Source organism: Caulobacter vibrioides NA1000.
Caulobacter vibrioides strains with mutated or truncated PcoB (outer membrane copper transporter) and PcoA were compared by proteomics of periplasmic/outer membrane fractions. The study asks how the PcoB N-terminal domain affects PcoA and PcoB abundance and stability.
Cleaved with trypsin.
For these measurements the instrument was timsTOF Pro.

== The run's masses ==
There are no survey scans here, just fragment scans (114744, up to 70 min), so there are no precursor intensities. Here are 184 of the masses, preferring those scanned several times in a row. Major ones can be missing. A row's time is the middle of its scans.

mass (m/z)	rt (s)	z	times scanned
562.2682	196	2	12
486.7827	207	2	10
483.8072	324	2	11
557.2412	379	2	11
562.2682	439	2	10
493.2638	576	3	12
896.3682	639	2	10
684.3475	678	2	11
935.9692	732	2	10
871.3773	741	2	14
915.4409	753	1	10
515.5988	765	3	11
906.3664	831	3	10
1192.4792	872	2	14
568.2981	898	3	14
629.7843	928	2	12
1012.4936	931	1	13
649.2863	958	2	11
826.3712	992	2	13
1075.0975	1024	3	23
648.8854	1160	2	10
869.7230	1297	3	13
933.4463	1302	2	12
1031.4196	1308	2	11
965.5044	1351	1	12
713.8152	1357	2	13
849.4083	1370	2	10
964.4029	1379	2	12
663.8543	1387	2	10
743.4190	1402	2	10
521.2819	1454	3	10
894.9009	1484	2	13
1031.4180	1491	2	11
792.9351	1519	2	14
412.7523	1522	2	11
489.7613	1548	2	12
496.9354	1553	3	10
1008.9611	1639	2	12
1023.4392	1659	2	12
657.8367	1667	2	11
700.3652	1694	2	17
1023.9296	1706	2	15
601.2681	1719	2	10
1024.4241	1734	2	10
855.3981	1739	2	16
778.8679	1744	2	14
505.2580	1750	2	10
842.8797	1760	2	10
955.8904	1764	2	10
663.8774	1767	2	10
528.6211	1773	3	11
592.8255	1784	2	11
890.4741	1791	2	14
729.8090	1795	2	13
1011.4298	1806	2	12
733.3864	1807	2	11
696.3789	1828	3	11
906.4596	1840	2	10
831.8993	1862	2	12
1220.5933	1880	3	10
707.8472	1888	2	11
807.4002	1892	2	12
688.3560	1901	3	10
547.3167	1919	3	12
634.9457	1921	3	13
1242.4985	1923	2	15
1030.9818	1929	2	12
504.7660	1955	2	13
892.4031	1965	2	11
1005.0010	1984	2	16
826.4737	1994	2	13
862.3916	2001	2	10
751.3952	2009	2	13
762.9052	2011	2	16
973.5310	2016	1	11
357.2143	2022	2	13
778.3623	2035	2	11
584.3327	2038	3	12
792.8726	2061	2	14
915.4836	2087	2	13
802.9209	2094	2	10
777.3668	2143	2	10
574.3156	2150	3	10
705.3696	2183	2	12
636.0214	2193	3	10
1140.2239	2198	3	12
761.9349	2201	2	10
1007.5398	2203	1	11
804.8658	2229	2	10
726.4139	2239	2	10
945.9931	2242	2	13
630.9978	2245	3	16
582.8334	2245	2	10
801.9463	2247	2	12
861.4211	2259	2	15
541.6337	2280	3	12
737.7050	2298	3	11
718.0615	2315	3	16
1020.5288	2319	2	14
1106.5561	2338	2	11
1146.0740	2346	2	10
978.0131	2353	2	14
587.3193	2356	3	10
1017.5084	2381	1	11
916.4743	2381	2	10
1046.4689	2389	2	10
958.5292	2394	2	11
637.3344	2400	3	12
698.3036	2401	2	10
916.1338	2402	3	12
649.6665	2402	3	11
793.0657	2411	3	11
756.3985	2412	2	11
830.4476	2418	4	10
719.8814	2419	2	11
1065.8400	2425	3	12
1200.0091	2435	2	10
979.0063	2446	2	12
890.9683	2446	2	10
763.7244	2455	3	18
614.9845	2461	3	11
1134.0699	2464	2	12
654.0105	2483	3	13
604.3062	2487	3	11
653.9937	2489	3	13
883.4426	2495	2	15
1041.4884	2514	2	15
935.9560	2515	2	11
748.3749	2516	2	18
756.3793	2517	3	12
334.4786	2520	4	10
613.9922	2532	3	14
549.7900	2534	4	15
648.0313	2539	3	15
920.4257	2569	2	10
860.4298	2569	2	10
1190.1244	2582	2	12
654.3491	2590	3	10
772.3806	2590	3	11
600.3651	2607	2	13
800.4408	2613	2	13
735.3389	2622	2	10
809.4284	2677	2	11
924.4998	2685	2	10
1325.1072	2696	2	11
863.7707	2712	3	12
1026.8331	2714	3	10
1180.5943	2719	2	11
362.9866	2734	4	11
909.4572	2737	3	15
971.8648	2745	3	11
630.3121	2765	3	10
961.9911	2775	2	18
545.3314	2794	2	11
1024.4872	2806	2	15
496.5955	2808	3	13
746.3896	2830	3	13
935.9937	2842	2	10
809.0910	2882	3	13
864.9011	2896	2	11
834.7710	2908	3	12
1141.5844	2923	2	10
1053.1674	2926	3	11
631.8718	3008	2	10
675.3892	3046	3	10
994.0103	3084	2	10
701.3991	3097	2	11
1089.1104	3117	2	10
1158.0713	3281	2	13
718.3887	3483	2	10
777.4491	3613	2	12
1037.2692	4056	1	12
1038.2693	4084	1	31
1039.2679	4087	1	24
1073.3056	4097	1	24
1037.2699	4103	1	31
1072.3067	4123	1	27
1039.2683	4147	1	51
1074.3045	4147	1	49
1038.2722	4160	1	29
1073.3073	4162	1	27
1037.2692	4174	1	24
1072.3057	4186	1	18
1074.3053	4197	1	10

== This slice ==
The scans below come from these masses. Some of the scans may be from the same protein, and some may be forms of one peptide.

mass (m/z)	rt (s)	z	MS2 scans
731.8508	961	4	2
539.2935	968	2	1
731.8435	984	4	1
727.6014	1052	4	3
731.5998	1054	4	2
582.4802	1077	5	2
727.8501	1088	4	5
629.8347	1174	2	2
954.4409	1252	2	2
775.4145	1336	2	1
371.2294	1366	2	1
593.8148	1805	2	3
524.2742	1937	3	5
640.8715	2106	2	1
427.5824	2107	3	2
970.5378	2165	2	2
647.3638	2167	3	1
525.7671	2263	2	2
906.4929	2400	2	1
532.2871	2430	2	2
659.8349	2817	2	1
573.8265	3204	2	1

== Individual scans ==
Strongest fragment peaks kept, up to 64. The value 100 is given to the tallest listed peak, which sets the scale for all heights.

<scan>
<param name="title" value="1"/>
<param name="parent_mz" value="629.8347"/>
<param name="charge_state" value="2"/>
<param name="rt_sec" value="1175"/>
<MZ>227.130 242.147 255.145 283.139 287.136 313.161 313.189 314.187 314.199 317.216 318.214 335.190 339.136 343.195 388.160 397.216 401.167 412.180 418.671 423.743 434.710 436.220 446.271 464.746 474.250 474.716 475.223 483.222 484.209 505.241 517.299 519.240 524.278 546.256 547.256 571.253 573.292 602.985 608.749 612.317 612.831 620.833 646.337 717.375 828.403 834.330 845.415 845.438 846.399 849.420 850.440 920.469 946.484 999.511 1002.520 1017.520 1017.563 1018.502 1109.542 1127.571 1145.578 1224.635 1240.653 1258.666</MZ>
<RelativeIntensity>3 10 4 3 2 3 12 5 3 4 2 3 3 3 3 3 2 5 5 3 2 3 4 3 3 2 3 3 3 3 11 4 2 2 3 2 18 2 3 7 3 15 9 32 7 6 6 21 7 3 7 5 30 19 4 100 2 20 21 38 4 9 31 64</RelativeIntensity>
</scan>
First choice: IQATQAEAEGLK
Assignment confidence: very high
From: CBS domain containing protein (CCNA_02709, A0A0H3CBA0)
Fragment ions: {"y10": 1017.520, "precursor": 1258.666, "y11-H2O": 1127.571, "y7": 717.375, "y9": 946.484, "y8": 845.438, "y10-H2O": 999.511, "y11++": 573.292, "precursor-H2O++": 620.833, "b3": 313.189, "y5": 517.299, "b2": 242.147, "y6": 646.337, "y8-NH3": 828.403, "y11": 1145.578, "y3": 317.216, "b4-NH3": 397.216, "y9-H2O++": 464.746, "b5-H2O": 524.278, "AEAE internal": 401.167}

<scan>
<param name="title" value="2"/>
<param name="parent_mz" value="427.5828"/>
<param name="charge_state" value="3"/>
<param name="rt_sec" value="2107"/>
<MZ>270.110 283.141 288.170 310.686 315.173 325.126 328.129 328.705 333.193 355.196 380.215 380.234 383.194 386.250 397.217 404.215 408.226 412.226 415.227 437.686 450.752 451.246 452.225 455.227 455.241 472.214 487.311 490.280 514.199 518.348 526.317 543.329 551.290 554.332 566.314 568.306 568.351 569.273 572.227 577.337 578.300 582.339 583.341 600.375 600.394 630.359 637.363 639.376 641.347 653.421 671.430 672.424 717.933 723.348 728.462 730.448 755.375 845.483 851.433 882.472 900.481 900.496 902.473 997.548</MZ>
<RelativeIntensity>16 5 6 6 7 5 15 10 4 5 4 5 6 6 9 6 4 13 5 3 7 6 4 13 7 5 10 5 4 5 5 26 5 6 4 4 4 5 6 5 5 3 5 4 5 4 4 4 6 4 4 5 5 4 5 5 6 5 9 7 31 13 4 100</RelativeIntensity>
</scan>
First choice: LGLPGDGKPIWK
Assignment confidence: high
From: 3-polyprenyl-4-hydroxybenzoate decarboxylase (CCNA_00315, A0A0H3C3A6)
Fragment ions: {"y9": 997.548, "y4": 543.329, "PGD internal": 270.110, "PGDGK internal": 455.227, "y8": 900.496, "y8++": 450.752, "LPGD internal": 383.194, "y5": 671.430, "y2": 333.193}

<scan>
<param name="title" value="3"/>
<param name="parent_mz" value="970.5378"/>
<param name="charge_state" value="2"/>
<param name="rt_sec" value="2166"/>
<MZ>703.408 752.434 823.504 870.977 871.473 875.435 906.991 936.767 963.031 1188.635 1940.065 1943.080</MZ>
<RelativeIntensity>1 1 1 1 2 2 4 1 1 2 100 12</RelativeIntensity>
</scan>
First choice: KAPVQEVVLTGDQIDLSK
Assignment confidence: low
From: 3-polyprenyl-4-hydroxybenzoate decarboxylase (CCNA_00315, A0A0H3C3A6), if the peptide is right
Fragment ions: {"y16++ iso1": 871.473, "y8": 875.435, "y11": 1188.635, "y16++": 870.977, "b7": 752.434, "y6": 703.408}

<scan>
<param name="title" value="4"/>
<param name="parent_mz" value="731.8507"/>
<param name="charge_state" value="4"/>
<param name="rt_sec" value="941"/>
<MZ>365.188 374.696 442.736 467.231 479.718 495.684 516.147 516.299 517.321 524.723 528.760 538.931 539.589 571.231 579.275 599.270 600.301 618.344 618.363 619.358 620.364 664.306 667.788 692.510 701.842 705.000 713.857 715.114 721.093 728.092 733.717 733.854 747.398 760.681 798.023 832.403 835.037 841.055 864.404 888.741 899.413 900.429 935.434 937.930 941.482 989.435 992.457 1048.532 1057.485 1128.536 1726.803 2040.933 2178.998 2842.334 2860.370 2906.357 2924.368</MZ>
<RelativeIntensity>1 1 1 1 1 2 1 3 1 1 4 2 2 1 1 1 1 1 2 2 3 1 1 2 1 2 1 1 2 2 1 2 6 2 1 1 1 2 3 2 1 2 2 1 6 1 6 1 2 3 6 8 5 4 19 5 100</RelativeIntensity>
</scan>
First choice: SM(+15.99)NNVGRPTRPEAANDAAN(+0.98)GHETLTGAR
Assignment confidence: moderate
From: Probable glycine dehydrogenase (decarboxylating) subunit 2 (gcvPB, A0A0H3CCC5), if the peptide is right
Fragment ions: {"precursor": 2924.368, "b20": 2040.933, "b16": 1726.803, "y9": 941.482, "b19++": 992.457, "y7": 747.398, "y10++": 528.760, "y6": 618.363, "b24+++": 841.055, "y8++": 442.736, "b17++": 899.413, "y18+++": 599.270, "y5": 517.321, "b13++": 713.857}

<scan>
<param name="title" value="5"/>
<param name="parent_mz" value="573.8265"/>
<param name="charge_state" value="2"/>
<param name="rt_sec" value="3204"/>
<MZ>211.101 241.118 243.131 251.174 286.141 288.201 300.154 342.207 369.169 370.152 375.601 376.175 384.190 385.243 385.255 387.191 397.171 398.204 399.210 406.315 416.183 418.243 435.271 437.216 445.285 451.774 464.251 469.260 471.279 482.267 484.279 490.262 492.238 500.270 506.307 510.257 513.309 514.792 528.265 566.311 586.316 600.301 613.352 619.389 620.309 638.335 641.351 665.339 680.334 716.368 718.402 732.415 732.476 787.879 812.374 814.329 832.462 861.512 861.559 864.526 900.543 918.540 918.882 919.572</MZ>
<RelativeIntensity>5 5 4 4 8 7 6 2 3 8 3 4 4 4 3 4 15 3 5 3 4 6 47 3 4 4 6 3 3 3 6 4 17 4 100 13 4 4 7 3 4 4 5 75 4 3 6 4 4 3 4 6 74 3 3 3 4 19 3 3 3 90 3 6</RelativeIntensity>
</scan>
First choice: EVGELLAFLR
Assignment confidence: very high
From: 3-polyprenyl-4-hydroxybenzoate decarboxylase (CCNA_00315, A0A0H3C3A6)
Fragment ions: {"y4": 506.307, "y8": 918.540, "y5": 619.389, "y6": 732.476, "y3": 435.271, "y7": 861.512, "b4-H2O": 397.171, "b5-H2O": 510.257, "b3": 286.141, "y2": 288.201, "b5": 528.265, "b6": 641.351, "y3-NH3": 418.243, "GEL internal": 300.154, "a6": 613.352, "a5": 500.270, "EL internal": 243.131}

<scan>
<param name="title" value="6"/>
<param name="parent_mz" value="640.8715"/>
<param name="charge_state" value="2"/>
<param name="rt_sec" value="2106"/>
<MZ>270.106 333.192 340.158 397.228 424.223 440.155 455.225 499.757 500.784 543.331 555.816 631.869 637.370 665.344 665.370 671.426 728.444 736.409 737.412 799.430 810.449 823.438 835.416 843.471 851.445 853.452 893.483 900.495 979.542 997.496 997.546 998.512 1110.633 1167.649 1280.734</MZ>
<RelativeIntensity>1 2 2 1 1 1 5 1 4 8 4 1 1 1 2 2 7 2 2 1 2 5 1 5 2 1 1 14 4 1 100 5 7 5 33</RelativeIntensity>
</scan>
The same neutral mass as scan 2, at another charge and at about the same time. The peaks in common include that scan's y2, y4, y5, y8 and y9.
First choice: LGLPGDGKPIWK
Assignment confidence: very high
From: 3-polyprenyl-4-hydroxybenzoate decarboxylase (CCNA_00315, A0A0H3C3A6)
Fragment ions: {"y9": 997.546, "precursor": 1280.734, "y8": 900.495, "y4": 543.331, "y10": 1110.633, "y6": 728.444, "PGDGK internal": 455.225, "y7": 843.471, "y11": 1167.649, "y9-H2O": 979.542, "y10++": 555.816, "y2": 333.192, "y5": 671.426, "precursor-H2O++": 631.869, "PGD internal": 270.106}

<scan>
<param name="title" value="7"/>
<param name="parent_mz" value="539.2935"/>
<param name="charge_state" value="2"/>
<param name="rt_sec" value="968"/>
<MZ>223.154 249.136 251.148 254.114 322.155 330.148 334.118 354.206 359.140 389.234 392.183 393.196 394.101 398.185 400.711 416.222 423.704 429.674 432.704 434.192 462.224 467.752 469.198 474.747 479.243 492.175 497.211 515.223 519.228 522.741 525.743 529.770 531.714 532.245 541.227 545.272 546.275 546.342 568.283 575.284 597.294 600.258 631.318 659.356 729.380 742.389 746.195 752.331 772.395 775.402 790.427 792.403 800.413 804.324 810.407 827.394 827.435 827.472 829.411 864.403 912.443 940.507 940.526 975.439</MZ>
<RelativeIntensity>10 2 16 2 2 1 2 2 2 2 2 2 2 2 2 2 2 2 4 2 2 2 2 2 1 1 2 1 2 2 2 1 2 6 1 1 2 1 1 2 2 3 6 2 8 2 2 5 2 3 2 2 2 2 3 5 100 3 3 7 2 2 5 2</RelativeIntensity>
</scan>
First choice: HLPVVQNDR
Assignment confidence: very high
From: CBS domain containing protein (CCNA_02709, A0A0H3CBA0)
Fragment ions: {"y7": 827.435, "b2": 251.148, "a2": 223.154, "y4": 532.245, "y5": 631.318, "y8": 940.526, "y7-NH3": 810.407, "y4-NH3": 515.223, "b5": 546.342}

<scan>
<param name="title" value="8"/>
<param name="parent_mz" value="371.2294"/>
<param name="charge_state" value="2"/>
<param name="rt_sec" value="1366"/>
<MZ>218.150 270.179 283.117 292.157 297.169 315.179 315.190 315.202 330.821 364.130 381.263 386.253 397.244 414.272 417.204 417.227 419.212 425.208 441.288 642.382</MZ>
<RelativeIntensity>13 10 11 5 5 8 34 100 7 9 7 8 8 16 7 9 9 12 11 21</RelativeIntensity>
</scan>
First choice: VDLVPAK
Assignment confidence: very high
From: 3-polyprenyl-4-hydroxybenzoate decarboxylase (CCNA_00315, A0A0H3C3A6)
Fragment ions: {"y3": 315.202, "y6": 642.382, "y4": 414.272, "y2": 218.150, "y4-NH3": 397.244}

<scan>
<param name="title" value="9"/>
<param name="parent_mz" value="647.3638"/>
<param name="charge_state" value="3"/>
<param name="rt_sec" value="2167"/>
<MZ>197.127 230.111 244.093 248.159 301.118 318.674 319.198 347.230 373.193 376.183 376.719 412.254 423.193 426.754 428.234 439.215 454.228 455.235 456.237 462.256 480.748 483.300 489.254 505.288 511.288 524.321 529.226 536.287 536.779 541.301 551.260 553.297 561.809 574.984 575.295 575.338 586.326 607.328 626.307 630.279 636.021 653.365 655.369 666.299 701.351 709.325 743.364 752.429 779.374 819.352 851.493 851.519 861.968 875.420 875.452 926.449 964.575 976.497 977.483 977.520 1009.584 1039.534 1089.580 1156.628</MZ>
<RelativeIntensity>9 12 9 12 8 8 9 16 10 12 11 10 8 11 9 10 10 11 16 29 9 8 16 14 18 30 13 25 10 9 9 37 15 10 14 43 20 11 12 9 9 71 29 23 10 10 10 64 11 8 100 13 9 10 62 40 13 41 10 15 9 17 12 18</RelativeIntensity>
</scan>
First choice: KAPVQEVVLTGDQIDLSK
Assignment confidence: very high
From: 3-polyprenyl-4-hydroxybenzoate decarboxylase (CCNA_00315, A0A0H3C3A6)
Fragment ions: {"b8": 851.493, "b6": 653.365, "b7": 752.429, "y8": 875.452, "y5": 575.338, "y9": 976.497, "PVQEV internal": 553.297, "b5": 524.321, "y4": 462.256, "y10-H2O++": 536.287, "y3": 347.230, "b9": 964.575, "y10": 1089.580, "b7++": 376.719, "PVQE internal": 454.228, "y10-NH3++": 536.779, "y16-H2O++": 861.968, "PV internal": 197.127, "DQ internal": 244.093, "b6-NH3++": 318.674}

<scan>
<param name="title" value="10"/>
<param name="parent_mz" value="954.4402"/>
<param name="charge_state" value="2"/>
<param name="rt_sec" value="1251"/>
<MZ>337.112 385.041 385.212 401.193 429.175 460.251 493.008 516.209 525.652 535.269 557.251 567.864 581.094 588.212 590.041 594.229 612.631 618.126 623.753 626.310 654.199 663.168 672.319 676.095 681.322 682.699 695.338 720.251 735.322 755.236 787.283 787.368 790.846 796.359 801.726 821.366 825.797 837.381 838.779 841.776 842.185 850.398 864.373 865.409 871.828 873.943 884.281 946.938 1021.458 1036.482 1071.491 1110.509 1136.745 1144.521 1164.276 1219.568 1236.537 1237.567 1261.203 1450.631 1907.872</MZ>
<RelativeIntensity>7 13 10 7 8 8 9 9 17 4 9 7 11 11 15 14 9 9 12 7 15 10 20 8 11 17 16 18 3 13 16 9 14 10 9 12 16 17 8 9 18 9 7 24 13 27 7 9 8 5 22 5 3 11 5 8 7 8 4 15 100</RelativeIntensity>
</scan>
First choice: SNGALHDAAPSSQPDPTVSG
Assignment confidence: low
From: Ribonuclease P protein component (rnpA, A0A290MRD9), if the peptide is right
Fragment ions: {"precursor": 1907.872, "y11": 1071.491, "y7": 672.319, "b9": 837.381, "y6-H2O": 557.251, "b11": 1021.458, "b13": 1236.537}

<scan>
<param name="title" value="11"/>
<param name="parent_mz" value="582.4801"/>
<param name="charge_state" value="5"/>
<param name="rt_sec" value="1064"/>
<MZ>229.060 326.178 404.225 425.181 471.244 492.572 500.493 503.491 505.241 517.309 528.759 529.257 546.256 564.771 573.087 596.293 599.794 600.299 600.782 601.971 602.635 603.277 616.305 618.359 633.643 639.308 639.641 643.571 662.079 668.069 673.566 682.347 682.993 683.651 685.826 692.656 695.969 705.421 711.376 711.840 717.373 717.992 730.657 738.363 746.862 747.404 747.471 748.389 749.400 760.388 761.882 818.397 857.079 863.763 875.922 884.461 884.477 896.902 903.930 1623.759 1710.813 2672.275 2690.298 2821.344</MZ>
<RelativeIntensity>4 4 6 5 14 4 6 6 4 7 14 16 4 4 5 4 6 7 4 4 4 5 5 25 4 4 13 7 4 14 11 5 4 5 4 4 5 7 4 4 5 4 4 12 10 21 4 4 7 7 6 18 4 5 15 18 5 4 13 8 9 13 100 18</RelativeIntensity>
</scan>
First choice: SMNNVGRPTRPEAANDAAN(+0.98)GHETLTGAR
Assignment confidence: high
From: Probable glycine dehydrogenase (decarboxylating) subunit 2 (gcvPB, A0A0H3CCC5)
Fragment ions: {"y26": 2690.298, "y6": 618.359, "y7": 747.404, "y8": 884.461, "y27": 2821.344, "y10++ iso1": 529.257, "y9++": 471.244, "y10++": 528.759, "y26-H2O": 2672.275, "b16": 1710.813, "y5": 517.309, "y12++ iso1": 600.299, "y12++": 599.794, "y4": 404.225, "GHET internal": 425.181}

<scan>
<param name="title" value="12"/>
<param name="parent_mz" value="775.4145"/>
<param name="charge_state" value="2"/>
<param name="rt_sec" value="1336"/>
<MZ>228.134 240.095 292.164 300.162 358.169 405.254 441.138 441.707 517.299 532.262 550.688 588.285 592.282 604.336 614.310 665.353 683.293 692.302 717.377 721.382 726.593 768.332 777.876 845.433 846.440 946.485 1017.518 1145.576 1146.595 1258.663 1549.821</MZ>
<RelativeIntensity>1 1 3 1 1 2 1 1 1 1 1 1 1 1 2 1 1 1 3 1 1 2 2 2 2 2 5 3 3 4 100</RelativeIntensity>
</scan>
Relative to scan 1, this peptide measures about 291.16 Da heavier. Shared peaks include that scan's y5, y7, y8, y9, y10 and y11. Moved by the same mass: that scan's b3 to 604.336 (b5 here).
First choice: YKIQATQAEAEGLK
Assignment confidence: very high
From: CBS domain containing protein (CCNA_02709, A0A0H3CBA0)
Fragment ions: {"precursor": 1549.821, "y10": 1017.518, "y12": 1258.663, "y7": 717.377, "y11": 1145.576, "b2": 292.164, "y9": 946.485, "b3": 405.254, "y8 iso1": 846.440, "y8": 845.433, "y5": 517.299, "b5": 604.336}

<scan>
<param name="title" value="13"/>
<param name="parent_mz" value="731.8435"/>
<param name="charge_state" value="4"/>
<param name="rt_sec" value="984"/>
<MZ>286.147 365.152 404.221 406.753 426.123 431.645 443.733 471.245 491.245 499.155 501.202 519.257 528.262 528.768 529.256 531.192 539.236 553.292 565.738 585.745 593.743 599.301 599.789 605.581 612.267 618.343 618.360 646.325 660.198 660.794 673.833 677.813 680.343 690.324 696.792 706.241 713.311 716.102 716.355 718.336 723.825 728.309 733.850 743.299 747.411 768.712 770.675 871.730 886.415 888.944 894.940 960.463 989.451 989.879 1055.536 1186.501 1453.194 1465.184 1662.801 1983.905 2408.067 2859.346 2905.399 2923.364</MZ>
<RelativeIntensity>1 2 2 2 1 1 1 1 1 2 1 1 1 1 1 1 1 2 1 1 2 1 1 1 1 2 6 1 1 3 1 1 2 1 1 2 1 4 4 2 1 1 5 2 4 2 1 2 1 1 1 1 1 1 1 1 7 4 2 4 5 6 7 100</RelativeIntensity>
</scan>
First choice: SM(+15.99)N(+0.98)NVGRPTRPEAANDAANGHETLTGAR
Assignment confidence: very low
Runners-up: SM(+15.99)NNVGRPTRPEAAN(+0.98)DAANGHETLTGAR, very low; SM(+15.99)NN(+0.98)VGRPTRPEAANDAANGHETLTGAR, very low; SM(+15.99)NNVGRPTRPEAANDAAN(+0.98)GHETLTGAR, very low
From: Probable glycine dehydrogenase (decarboxylating) subunit 2 (gcvPB, A0A0H3CCC5), if the peptide is right
Fragment ions, assuming the first: {"y6": 618.360, "b23": 2408.067, "b19": 1983.905, "y7": 747.411, "y4": 404.221, "y3-NH3": 286.147, "y10": 1055.536, "y12++": 599.301, "y9++": 471.245, "y10++ iso1": 528.768, "y10-H2O++": 519.257, "y10++": 528.262}

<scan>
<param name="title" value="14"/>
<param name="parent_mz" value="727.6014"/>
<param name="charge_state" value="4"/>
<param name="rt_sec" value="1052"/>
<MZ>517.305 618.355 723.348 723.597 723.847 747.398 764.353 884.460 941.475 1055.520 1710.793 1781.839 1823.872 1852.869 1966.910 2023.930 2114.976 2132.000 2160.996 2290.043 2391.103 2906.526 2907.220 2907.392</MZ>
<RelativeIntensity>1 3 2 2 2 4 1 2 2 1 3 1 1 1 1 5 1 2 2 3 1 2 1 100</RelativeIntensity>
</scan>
Against scan 11, this peptide measures about 0.99 Da lighter. Recurring here: that scan's b16, y5, y6, y7 and y8.
First choice: SMNNVGRPTRPEAANDAANGHETLTGAR
Assignment confidence: high
From: Probable glycine dehydrogenase (decarboxylating) subunit 2 (gcvPB, A0A0H3CCC5)
Fragment ions: {"precursor": 2907.392, "b20": 2023.930, "y7": 747.398, "y6": 618.355, "b22": 2290.043, "b16": 1710.793, "precursor-NH3++++ iso2": 723.847, "b21": 2160.996, "precursor-NH3++++": 723.348, "y8": 884.460, "precursor-NH3++++ iso1": 723.597, "y21-NH3": 2132.000, "y9": 941.475, "b18": 1852.869, "b19": 1966.910, "y10": 1055.520, "b23": 2391.103, "b17": 1781.839, "y5": 517.305}

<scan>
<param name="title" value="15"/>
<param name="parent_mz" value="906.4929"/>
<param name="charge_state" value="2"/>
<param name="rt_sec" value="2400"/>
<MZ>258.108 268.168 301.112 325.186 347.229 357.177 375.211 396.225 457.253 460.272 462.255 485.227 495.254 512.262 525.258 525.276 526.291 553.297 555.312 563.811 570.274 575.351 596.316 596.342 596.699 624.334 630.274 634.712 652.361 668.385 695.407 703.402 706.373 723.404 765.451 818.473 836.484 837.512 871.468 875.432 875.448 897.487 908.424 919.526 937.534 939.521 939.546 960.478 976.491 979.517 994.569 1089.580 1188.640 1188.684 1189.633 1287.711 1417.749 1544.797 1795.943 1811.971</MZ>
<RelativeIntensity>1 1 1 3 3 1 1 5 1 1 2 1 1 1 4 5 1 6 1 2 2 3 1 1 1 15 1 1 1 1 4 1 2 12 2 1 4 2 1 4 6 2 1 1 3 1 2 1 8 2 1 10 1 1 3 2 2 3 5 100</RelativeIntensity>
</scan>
Against scan 9, this peptide measures about 128.10 Da lighter. The peaks in common include scan 9's y3, y4, y5, y8, y9 and y10. Moved by the same mass: that scan's b5 to 396.225 (b4 here), b6 to 525.258 (b5 here), b7 to 624.334 (b6 here), b8 to 723.404 (b7 here), b9 to 836.484 (b8 here).
First choice: APVQEVVLTGDQIDLSK
Assignment confidence: very high
From: 3-polyprenyl-4-hydroxybenzoate decarboxylase (CCNA_00315, A0A0H3C3A6)
Fragment ions: {"precursor": 1811.971, "b6": 624.334, "b7": 723.404, "y10": 1089.580, "y9": 976.491, "PVQEV internal": 553.297, "y8": 875.448, "b4": 396.225, "b8": 836.484, "a7": 695.407, "b5": 525.258, "b9": 937.534, "PVQ internal": 325.186, "y5": 575.351, "y14": 1544.797, "y3": 347.229, "b7-NH3": 706.373, "y12": 1287.711, "precursor-H2O++": 897.487, "y4": 462.255, "y6": 703.402, "b3": 268.168, "y11": 1188.640, "VQE internal": 357.177, "a6": 596.342, "b10": 994.569, "b8-H2O": 818.473, "b9-H2O": 919.526, "GDQ internal": 301.112}

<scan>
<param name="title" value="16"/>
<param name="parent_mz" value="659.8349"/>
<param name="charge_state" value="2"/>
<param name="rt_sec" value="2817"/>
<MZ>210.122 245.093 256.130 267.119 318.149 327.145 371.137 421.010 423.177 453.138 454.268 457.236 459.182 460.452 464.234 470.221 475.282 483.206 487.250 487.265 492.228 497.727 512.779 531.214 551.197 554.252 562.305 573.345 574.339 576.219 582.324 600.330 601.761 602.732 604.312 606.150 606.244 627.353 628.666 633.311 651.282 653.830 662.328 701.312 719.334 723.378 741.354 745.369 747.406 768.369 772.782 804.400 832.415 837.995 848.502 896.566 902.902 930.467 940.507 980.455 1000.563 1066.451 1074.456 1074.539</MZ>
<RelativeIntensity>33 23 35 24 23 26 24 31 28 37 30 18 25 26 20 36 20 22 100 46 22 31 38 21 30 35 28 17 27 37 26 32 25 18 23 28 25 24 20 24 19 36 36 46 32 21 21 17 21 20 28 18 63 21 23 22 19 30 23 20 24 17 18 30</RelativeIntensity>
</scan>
First choice: none found

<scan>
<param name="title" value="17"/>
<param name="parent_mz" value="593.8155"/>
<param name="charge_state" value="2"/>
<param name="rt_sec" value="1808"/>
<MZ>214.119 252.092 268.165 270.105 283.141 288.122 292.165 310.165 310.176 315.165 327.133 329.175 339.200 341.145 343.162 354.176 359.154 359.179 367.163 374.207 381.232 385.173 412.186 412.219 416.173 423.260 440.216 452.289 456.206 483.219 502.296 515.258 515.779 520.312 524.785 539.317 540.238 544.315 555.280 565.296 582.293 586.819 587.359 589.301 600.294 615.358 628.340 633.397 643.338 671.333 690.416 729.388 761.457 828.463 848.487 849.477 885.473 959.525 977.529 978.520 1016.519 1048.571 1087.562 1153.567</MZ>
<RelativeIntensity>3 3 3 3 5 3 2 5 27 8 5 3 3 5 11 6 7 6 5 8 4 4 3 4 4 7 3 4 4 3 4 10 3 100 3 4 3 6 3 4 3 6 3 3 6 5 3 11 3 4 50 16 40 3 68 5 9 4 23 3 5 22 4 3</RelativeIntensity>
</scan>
First choice: VAMGVTLGGEPR
Assignment confidence: high
From: 3-polyprenyl-4-hydroxybenzoate decarboxylase (CCNA_00315, A0A0H3C3A6)
Fragment ions: {"b8": 729.388, "y5": 515.258, "y9": 885.473, "b4": 359.179, "y10": 1016.519, "y11": 1087.562, "y8": 828.463, "y6": 628.340}

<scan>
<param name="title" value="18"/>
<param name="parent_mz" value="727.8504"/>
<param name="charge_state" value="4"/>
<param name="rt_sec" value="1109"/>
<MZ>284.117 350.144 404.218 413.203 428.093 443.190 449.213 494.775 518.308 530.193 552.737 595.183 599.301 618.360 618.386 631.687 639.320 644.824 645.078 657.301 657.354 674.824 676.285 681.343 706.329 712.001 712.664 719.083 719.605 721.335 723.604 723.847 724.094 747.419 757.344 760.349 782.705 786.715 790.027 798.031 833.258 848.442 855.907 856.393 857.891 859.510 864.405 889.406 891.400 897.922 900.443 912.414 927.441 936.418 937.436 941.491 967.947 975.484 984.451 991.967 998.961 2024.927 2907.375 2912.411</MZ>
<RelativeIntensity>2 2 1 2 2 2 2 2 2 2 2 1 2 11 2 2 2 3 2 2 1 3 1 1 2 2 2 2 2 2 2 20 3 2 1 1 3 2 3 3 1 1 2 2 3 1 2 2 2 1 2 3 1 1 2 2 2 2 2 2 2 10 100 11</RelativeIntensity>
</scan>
First choice: SMN(+0.98)NVGRPTRPEAANDAANGHETLTGAR
Assignment confidence: very low
Runners-up: SMNN(+0.98)VGRPTRPEAANDAANGHETLTGAR, very low
From: Probable glycine dehydrogenase (decarboxylating) subunit 2 (gcvPB, A0A0H3CCC5), if the peptide is right
Fragment ions, assuming the first: {"y6": 618.360, "b20": 2024.927, "b23+++": 798.031, "b21+++": 721.335, "b5-NH3": 530.193, "b19++": 984.451, "precursor-NH3++++": 723.604, "y9": 941.491, "y12++": 599.301, "b16++": 856.393, "y18-NH3++": 889.406, "b13++": 706.329, "y18++": 897.922, "b7": 760.349, "b18++": 927.441, "y4": 404.218}

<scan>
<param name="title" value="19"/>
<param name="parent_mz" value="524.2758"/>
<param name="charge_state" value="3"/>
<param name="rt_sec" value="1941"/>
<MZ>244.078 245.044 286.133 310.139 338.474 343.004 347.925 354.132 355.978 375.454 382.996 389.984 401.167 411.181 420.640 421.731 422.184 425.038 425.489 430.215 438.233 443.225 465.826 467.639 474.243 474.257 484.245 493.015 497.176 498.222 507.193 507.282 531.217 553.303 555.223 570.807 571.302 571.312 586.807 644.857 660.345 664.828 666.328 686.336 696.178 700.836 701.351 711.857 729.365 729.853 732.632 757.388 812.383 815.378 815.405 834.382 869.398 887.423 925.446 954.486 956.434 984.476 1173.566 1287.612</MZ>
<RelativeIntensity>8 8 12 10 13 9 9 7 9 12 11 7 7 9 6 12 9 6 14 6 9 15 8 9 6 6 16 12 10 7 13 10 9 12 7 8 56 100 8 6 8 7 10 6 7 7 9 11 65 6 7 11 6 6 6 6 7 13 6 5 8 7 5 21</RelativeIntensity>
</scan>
First choice: IGLDATDKWPPETK
Assignment confidence: very high
From: 3-polyprenyl-4-hydroxybenzoate decarboxylase (CCNA_00315, A0A0H3C3A6)
Fragment ions: {"b6": 571.312, "y13++": 729.365, "y11": 1287.612, "b6-H2O": 553.303, "y6": 757.388, "y10++": 586.807, "y4": 474.257, "b7": 686.336}

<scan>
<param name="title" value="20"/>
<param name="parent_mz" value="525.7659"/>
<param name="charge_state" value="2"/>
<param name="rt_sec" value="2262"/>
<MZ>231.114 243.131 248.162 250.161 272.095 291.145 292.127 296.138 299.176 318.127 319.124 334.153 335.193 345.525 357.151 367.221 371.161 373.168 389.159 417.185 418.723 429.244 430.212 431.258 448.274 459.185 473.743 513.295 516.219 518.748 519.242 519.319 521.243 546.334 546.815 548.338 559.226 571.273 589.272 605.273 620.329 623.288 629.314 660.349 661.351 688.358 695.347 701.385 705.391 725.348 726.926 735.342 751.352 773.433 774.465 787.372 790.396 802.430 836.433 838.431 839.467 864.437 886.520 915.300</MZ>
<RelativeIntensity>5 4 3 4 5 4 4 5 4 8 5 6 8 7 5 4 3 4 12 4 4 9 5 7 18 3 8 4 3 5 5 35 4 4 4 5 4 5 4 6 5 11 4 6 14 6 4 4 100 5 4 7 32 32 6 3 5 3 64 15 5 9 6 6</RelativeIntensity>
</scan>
First choice: DVMWAISTK
Assignment confidence: very high
From: 3-polyprenyl-4-hydroxybenzoate decarboxylase (CCNA_00315, A0A0H3C3A6)
Fragment ions: {"y6": 705.391, "y7": 836.433, "y5": 519.319, "y4": 448.274, "MW internal": 318.127, "y3": 335.193, "y4-NH3": 431.258, "y6-NH3": 688.358, "y7++": 418.723, "y2": 248.162}

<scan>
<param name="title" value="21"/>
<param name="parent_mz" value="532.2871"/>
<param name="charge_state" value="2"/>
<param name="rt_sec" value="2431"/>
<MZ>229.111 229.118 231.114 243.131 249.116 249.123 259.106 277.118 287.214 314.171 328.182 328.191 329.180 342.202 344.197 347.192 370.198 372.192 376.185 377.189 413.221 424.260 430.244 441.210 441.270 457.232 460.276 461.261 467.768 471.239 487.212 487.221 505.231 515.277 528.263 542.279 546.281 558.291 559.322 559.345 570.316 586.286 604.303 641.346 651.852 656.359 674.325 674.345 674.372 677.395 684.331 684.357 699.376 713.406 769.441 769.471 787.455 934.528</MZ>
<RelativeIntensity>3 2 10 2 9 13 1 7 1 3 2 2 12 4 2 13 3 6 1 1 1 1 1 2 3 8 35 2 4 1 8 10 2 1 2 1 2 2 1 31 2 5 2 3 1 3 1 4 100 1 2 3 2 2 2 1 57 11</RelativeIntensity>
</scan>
First choice: EFIDVLEAK
Assignment confidence: very high
From: 3-polyprenyl-4-hydroxybenzoate decarboxylase (CCNA_00315, A0A0H3C3A6)
Fragment ions: {"y6": 674.372, "y7": 787.455, "y4": 460.276, "y5": 559.345, "a2": 249.123, "y3": 347.192, "y3-H2O": 329.180, "y8": 934.528, "b4-H2O": 487.221, "DVLE internal": 457.232, "b2": 277.118, "b3-H2O": 372.192, "b5-H2O": 586.286, "VLE internal": 342.202, "y8++": 467.768, "IDVL internal": 441.270, "y6-H2O": 656.359, "LEA internal": 314.171, "b5": 604.303, "ID internal": 229.118, "b4": 505.231, "b6-H2O": 699.376, "y7-H2O": 769.441, "FID internal": 376.185, "b2-H2O": 259.106}

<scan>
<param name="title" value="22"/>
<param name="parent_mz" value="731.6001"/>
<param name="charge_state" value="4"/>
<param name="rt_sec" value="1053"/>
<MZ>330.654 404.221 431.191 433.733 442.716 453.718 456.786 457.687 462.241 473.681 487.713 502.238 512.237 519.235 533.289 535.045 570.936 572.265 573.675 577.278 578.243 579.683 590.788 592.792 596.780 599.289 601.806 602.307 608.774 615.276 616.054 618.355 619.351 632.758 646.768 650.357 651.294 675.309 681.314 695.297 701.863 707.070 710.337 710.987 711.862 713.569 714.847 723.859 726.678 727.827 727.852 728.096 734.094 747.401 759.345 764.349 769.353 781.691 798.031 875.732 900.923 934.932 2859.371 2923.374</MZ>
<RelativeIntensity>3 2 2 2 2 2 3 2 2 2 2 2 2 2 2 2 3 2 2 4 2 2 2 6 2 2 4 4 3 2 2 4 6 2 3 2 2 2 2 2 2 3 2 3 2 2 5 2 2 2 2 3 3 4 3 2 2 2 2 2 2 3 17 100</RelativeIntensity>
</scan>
Against scan 11, the neutral mass is about 15.01 Da heavier. Recurring here: scan 11's y4, y6 and y7.
First choice: SM(+15.99)NNVGRPTRPEAANDAANGHETLTGAR
Assignment confidence: low
From: Probable glycine dehydrogenase (decarboxylating) subunit 2 (gcvPB, A0A0H3CCC5), if the peptide is right
Fragment ions: {"precursor": 2923.374, "y6": 618.355, "y7": 747.401, "b18++": 934.932, "b22+++": 769.353, "y12-NH3++": 590.788, "y9-H2O++": 462.241, "y4": 404.221, "y8-H2O++": 433.733}

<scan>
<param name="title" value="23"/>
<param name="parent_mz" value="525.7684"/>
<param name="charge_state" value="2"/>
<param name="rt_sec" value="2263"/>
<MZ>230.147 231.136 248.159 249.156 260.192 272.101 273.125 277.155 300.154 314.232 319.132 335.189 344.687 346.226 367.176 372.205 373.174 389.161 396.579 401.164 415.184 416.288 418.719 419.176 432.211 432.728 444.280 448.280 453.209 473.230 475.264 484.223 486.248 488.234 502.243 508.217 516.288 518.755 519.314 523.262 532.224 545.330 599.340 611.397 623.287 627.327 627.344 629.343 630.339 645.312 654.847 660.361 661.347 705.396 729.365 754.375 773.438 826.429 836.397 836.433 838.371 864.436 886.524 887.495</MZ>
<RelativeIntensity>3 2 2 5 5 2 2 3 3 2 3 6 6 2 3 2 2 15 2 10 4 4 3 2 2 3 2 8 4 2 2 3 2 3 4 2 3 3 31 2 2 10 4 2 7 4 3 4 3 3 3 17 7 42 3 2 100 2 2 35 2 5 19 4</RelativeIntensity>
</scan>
Same precursor as scan 20 and at about the same time. Recurring here: scan 20's y2, y3, y4, y5, y6, y7 and y7++.
First choice: DVMWAISTK
Assignment confidence: very high
From: 3-polyprenyl-4-hydroxybenzoate decarboxylase (CCNA_00315, A0A0H3C3A6)
Fragment ions: {"y6": 705.396, "y7": 836.433, "y5": 519.314, "MWA internal": 389.161, "y4": 448.280, "y3": 335.189, "y6-NH3++": 344.687, "VMWA internal": 488.234, "y2-H2O": 230.147, "y7++": 418.719, "y2": 248.159, "b4": 532.224, "y2-NH3": 231.136}
Likely interfering peptide: YLLDEGVLK, charge 2, m/z 525.30; its peaks: b2 277.155, y4 416.288, y5 545.330, y6 660.361, y7 773.438, y8 886.524

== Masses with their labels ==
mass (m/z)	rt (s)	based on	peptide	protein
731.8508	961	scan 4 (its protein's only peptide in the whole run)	SM(+15.99)NNVGRPTRPEAANDAAN(+0.98)GHETLTGAR (uncertain)	gcvPB, if the peptide is right (rests on one peptide)
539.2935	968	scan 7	HLPVVQNDR	CBS domain containing protein (A0A0H3CBA0)
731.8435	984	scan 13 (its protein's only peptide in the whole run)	SM(+15.99)N(+0.98)NVGRPTRPEAANDAANGHETLTGAR (only a guess)	gcvPB, if the peptide is right (rests on one peptide)
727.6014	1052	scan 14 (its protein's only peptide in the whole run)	SMNNVGRPTRPEAANDAANGHETLTGAR	gcvPB (rests on one peptide)
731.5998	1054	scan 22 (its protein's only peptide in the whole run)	SM(+15.99)NNVGRPTRPEAANDAANGHETLTGAR (uncertain)	gcvPB, if the peptide is right (rests on one peptide)
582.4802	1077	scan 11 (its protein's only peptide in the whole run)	SMNNVGRPTRPEAANDAAN(+0.98)GHETLTGAR	gcvPB (rests on one peptide)
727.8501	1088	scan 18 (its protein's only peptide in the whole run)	SMN(+0.98)NVGRPTRPEAANDAANGHETLTGAR (only a guess)	gcvPB, if the peptide is right (rests on one peptide)
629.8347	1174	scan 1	IQATQAEAEGLK	CBS domain containing protein (A0A0H3CBA0)
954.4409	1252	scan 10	SNGALHDAAPSSQPDPTVSG (uncertain)	rnpA, if the peptide is right
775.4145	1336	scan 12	YKIQATQAEAEGLK	CBS domain containing protein (A0A0H3CBA0)
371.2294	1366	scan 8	VDLVPAK	3-polyprenyl-4-hydroxybenzoate decarboxylase (A0A0H3C3A6)
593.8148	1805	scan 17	VAMGVTLGGEPR	3-polyprenyl-4-hydroxybenzoate decarboxylase (A0A0H3C3A6)
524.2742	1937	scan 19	IGLDATDKWPPETK	3-polyprenyl-4-hydroxybenzoate decarboxylase (A0A0H3C3A6)
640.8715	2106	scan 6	LGLPGDGKPIWK	3-polyprenyl-4-hydroxybenzoate decarboxylase (A0A0H3C3A6)
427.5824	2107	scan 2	LGLPGDGKPIWK	3-polyprenyl-4-hydroxybenzoate decarboxylase (A0A0H3C3A6)
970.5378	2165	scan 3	KAPVQEVVLTGDQIDLSK (uncertain)	3-polyprenyl-4-hydroxybenzoate decarboxylase (A0A0H3C3A6), if the peptide is right
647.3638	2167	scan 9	KAPVQEVVLTGDQIDLSK	3-polyprenyl-4-hydroxybenzoate decarboxylase (A0A0H3C3A6)
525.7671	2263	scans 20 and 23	DVMWAISTK	3-polyprenyl-4-hydroxybenzoate decarboxylase (A0A0H3C3A6)
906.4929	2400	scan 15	APVQEVVLTGDQIDLSK	3-polyprenyl-4-hydroxybenzoate decarboxylase (A0A0H3C3A6)
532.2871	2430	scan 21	EFIDVLEAK	3-polyprenyl-4-hydroxybenzoate decarboxylase (A0A0H3C3A6)
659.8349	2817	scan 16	not assigned	-
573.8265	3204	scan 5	EVGELLAFLR	3-polyprenyl-4-hydroxybenzoate decarboxylase (A0A0H3C3A6)

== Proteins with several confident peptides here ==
- Scans 1, 7 and 12: 3 peptides of CBS domain containing protein (CCNA_02709, A0A0H3CBA0). These scans cover residues 103-111 and 124-137 of its 143 residues.
- Scans 2, 5, 6, 8, 9, 15, 17, 19, 20, 21 and 23: 9 peptides of 3-polyprenyl-4-hydroxybenzoate decarboxylase (CCNA_00315, A0A0H3C3A6). These scans cover residues 8-16, 75-86, 94-103, 134-151, 263-269, 422-430, 461-474 and 498-509 of its 509 residues. Scan 3 may belong here too.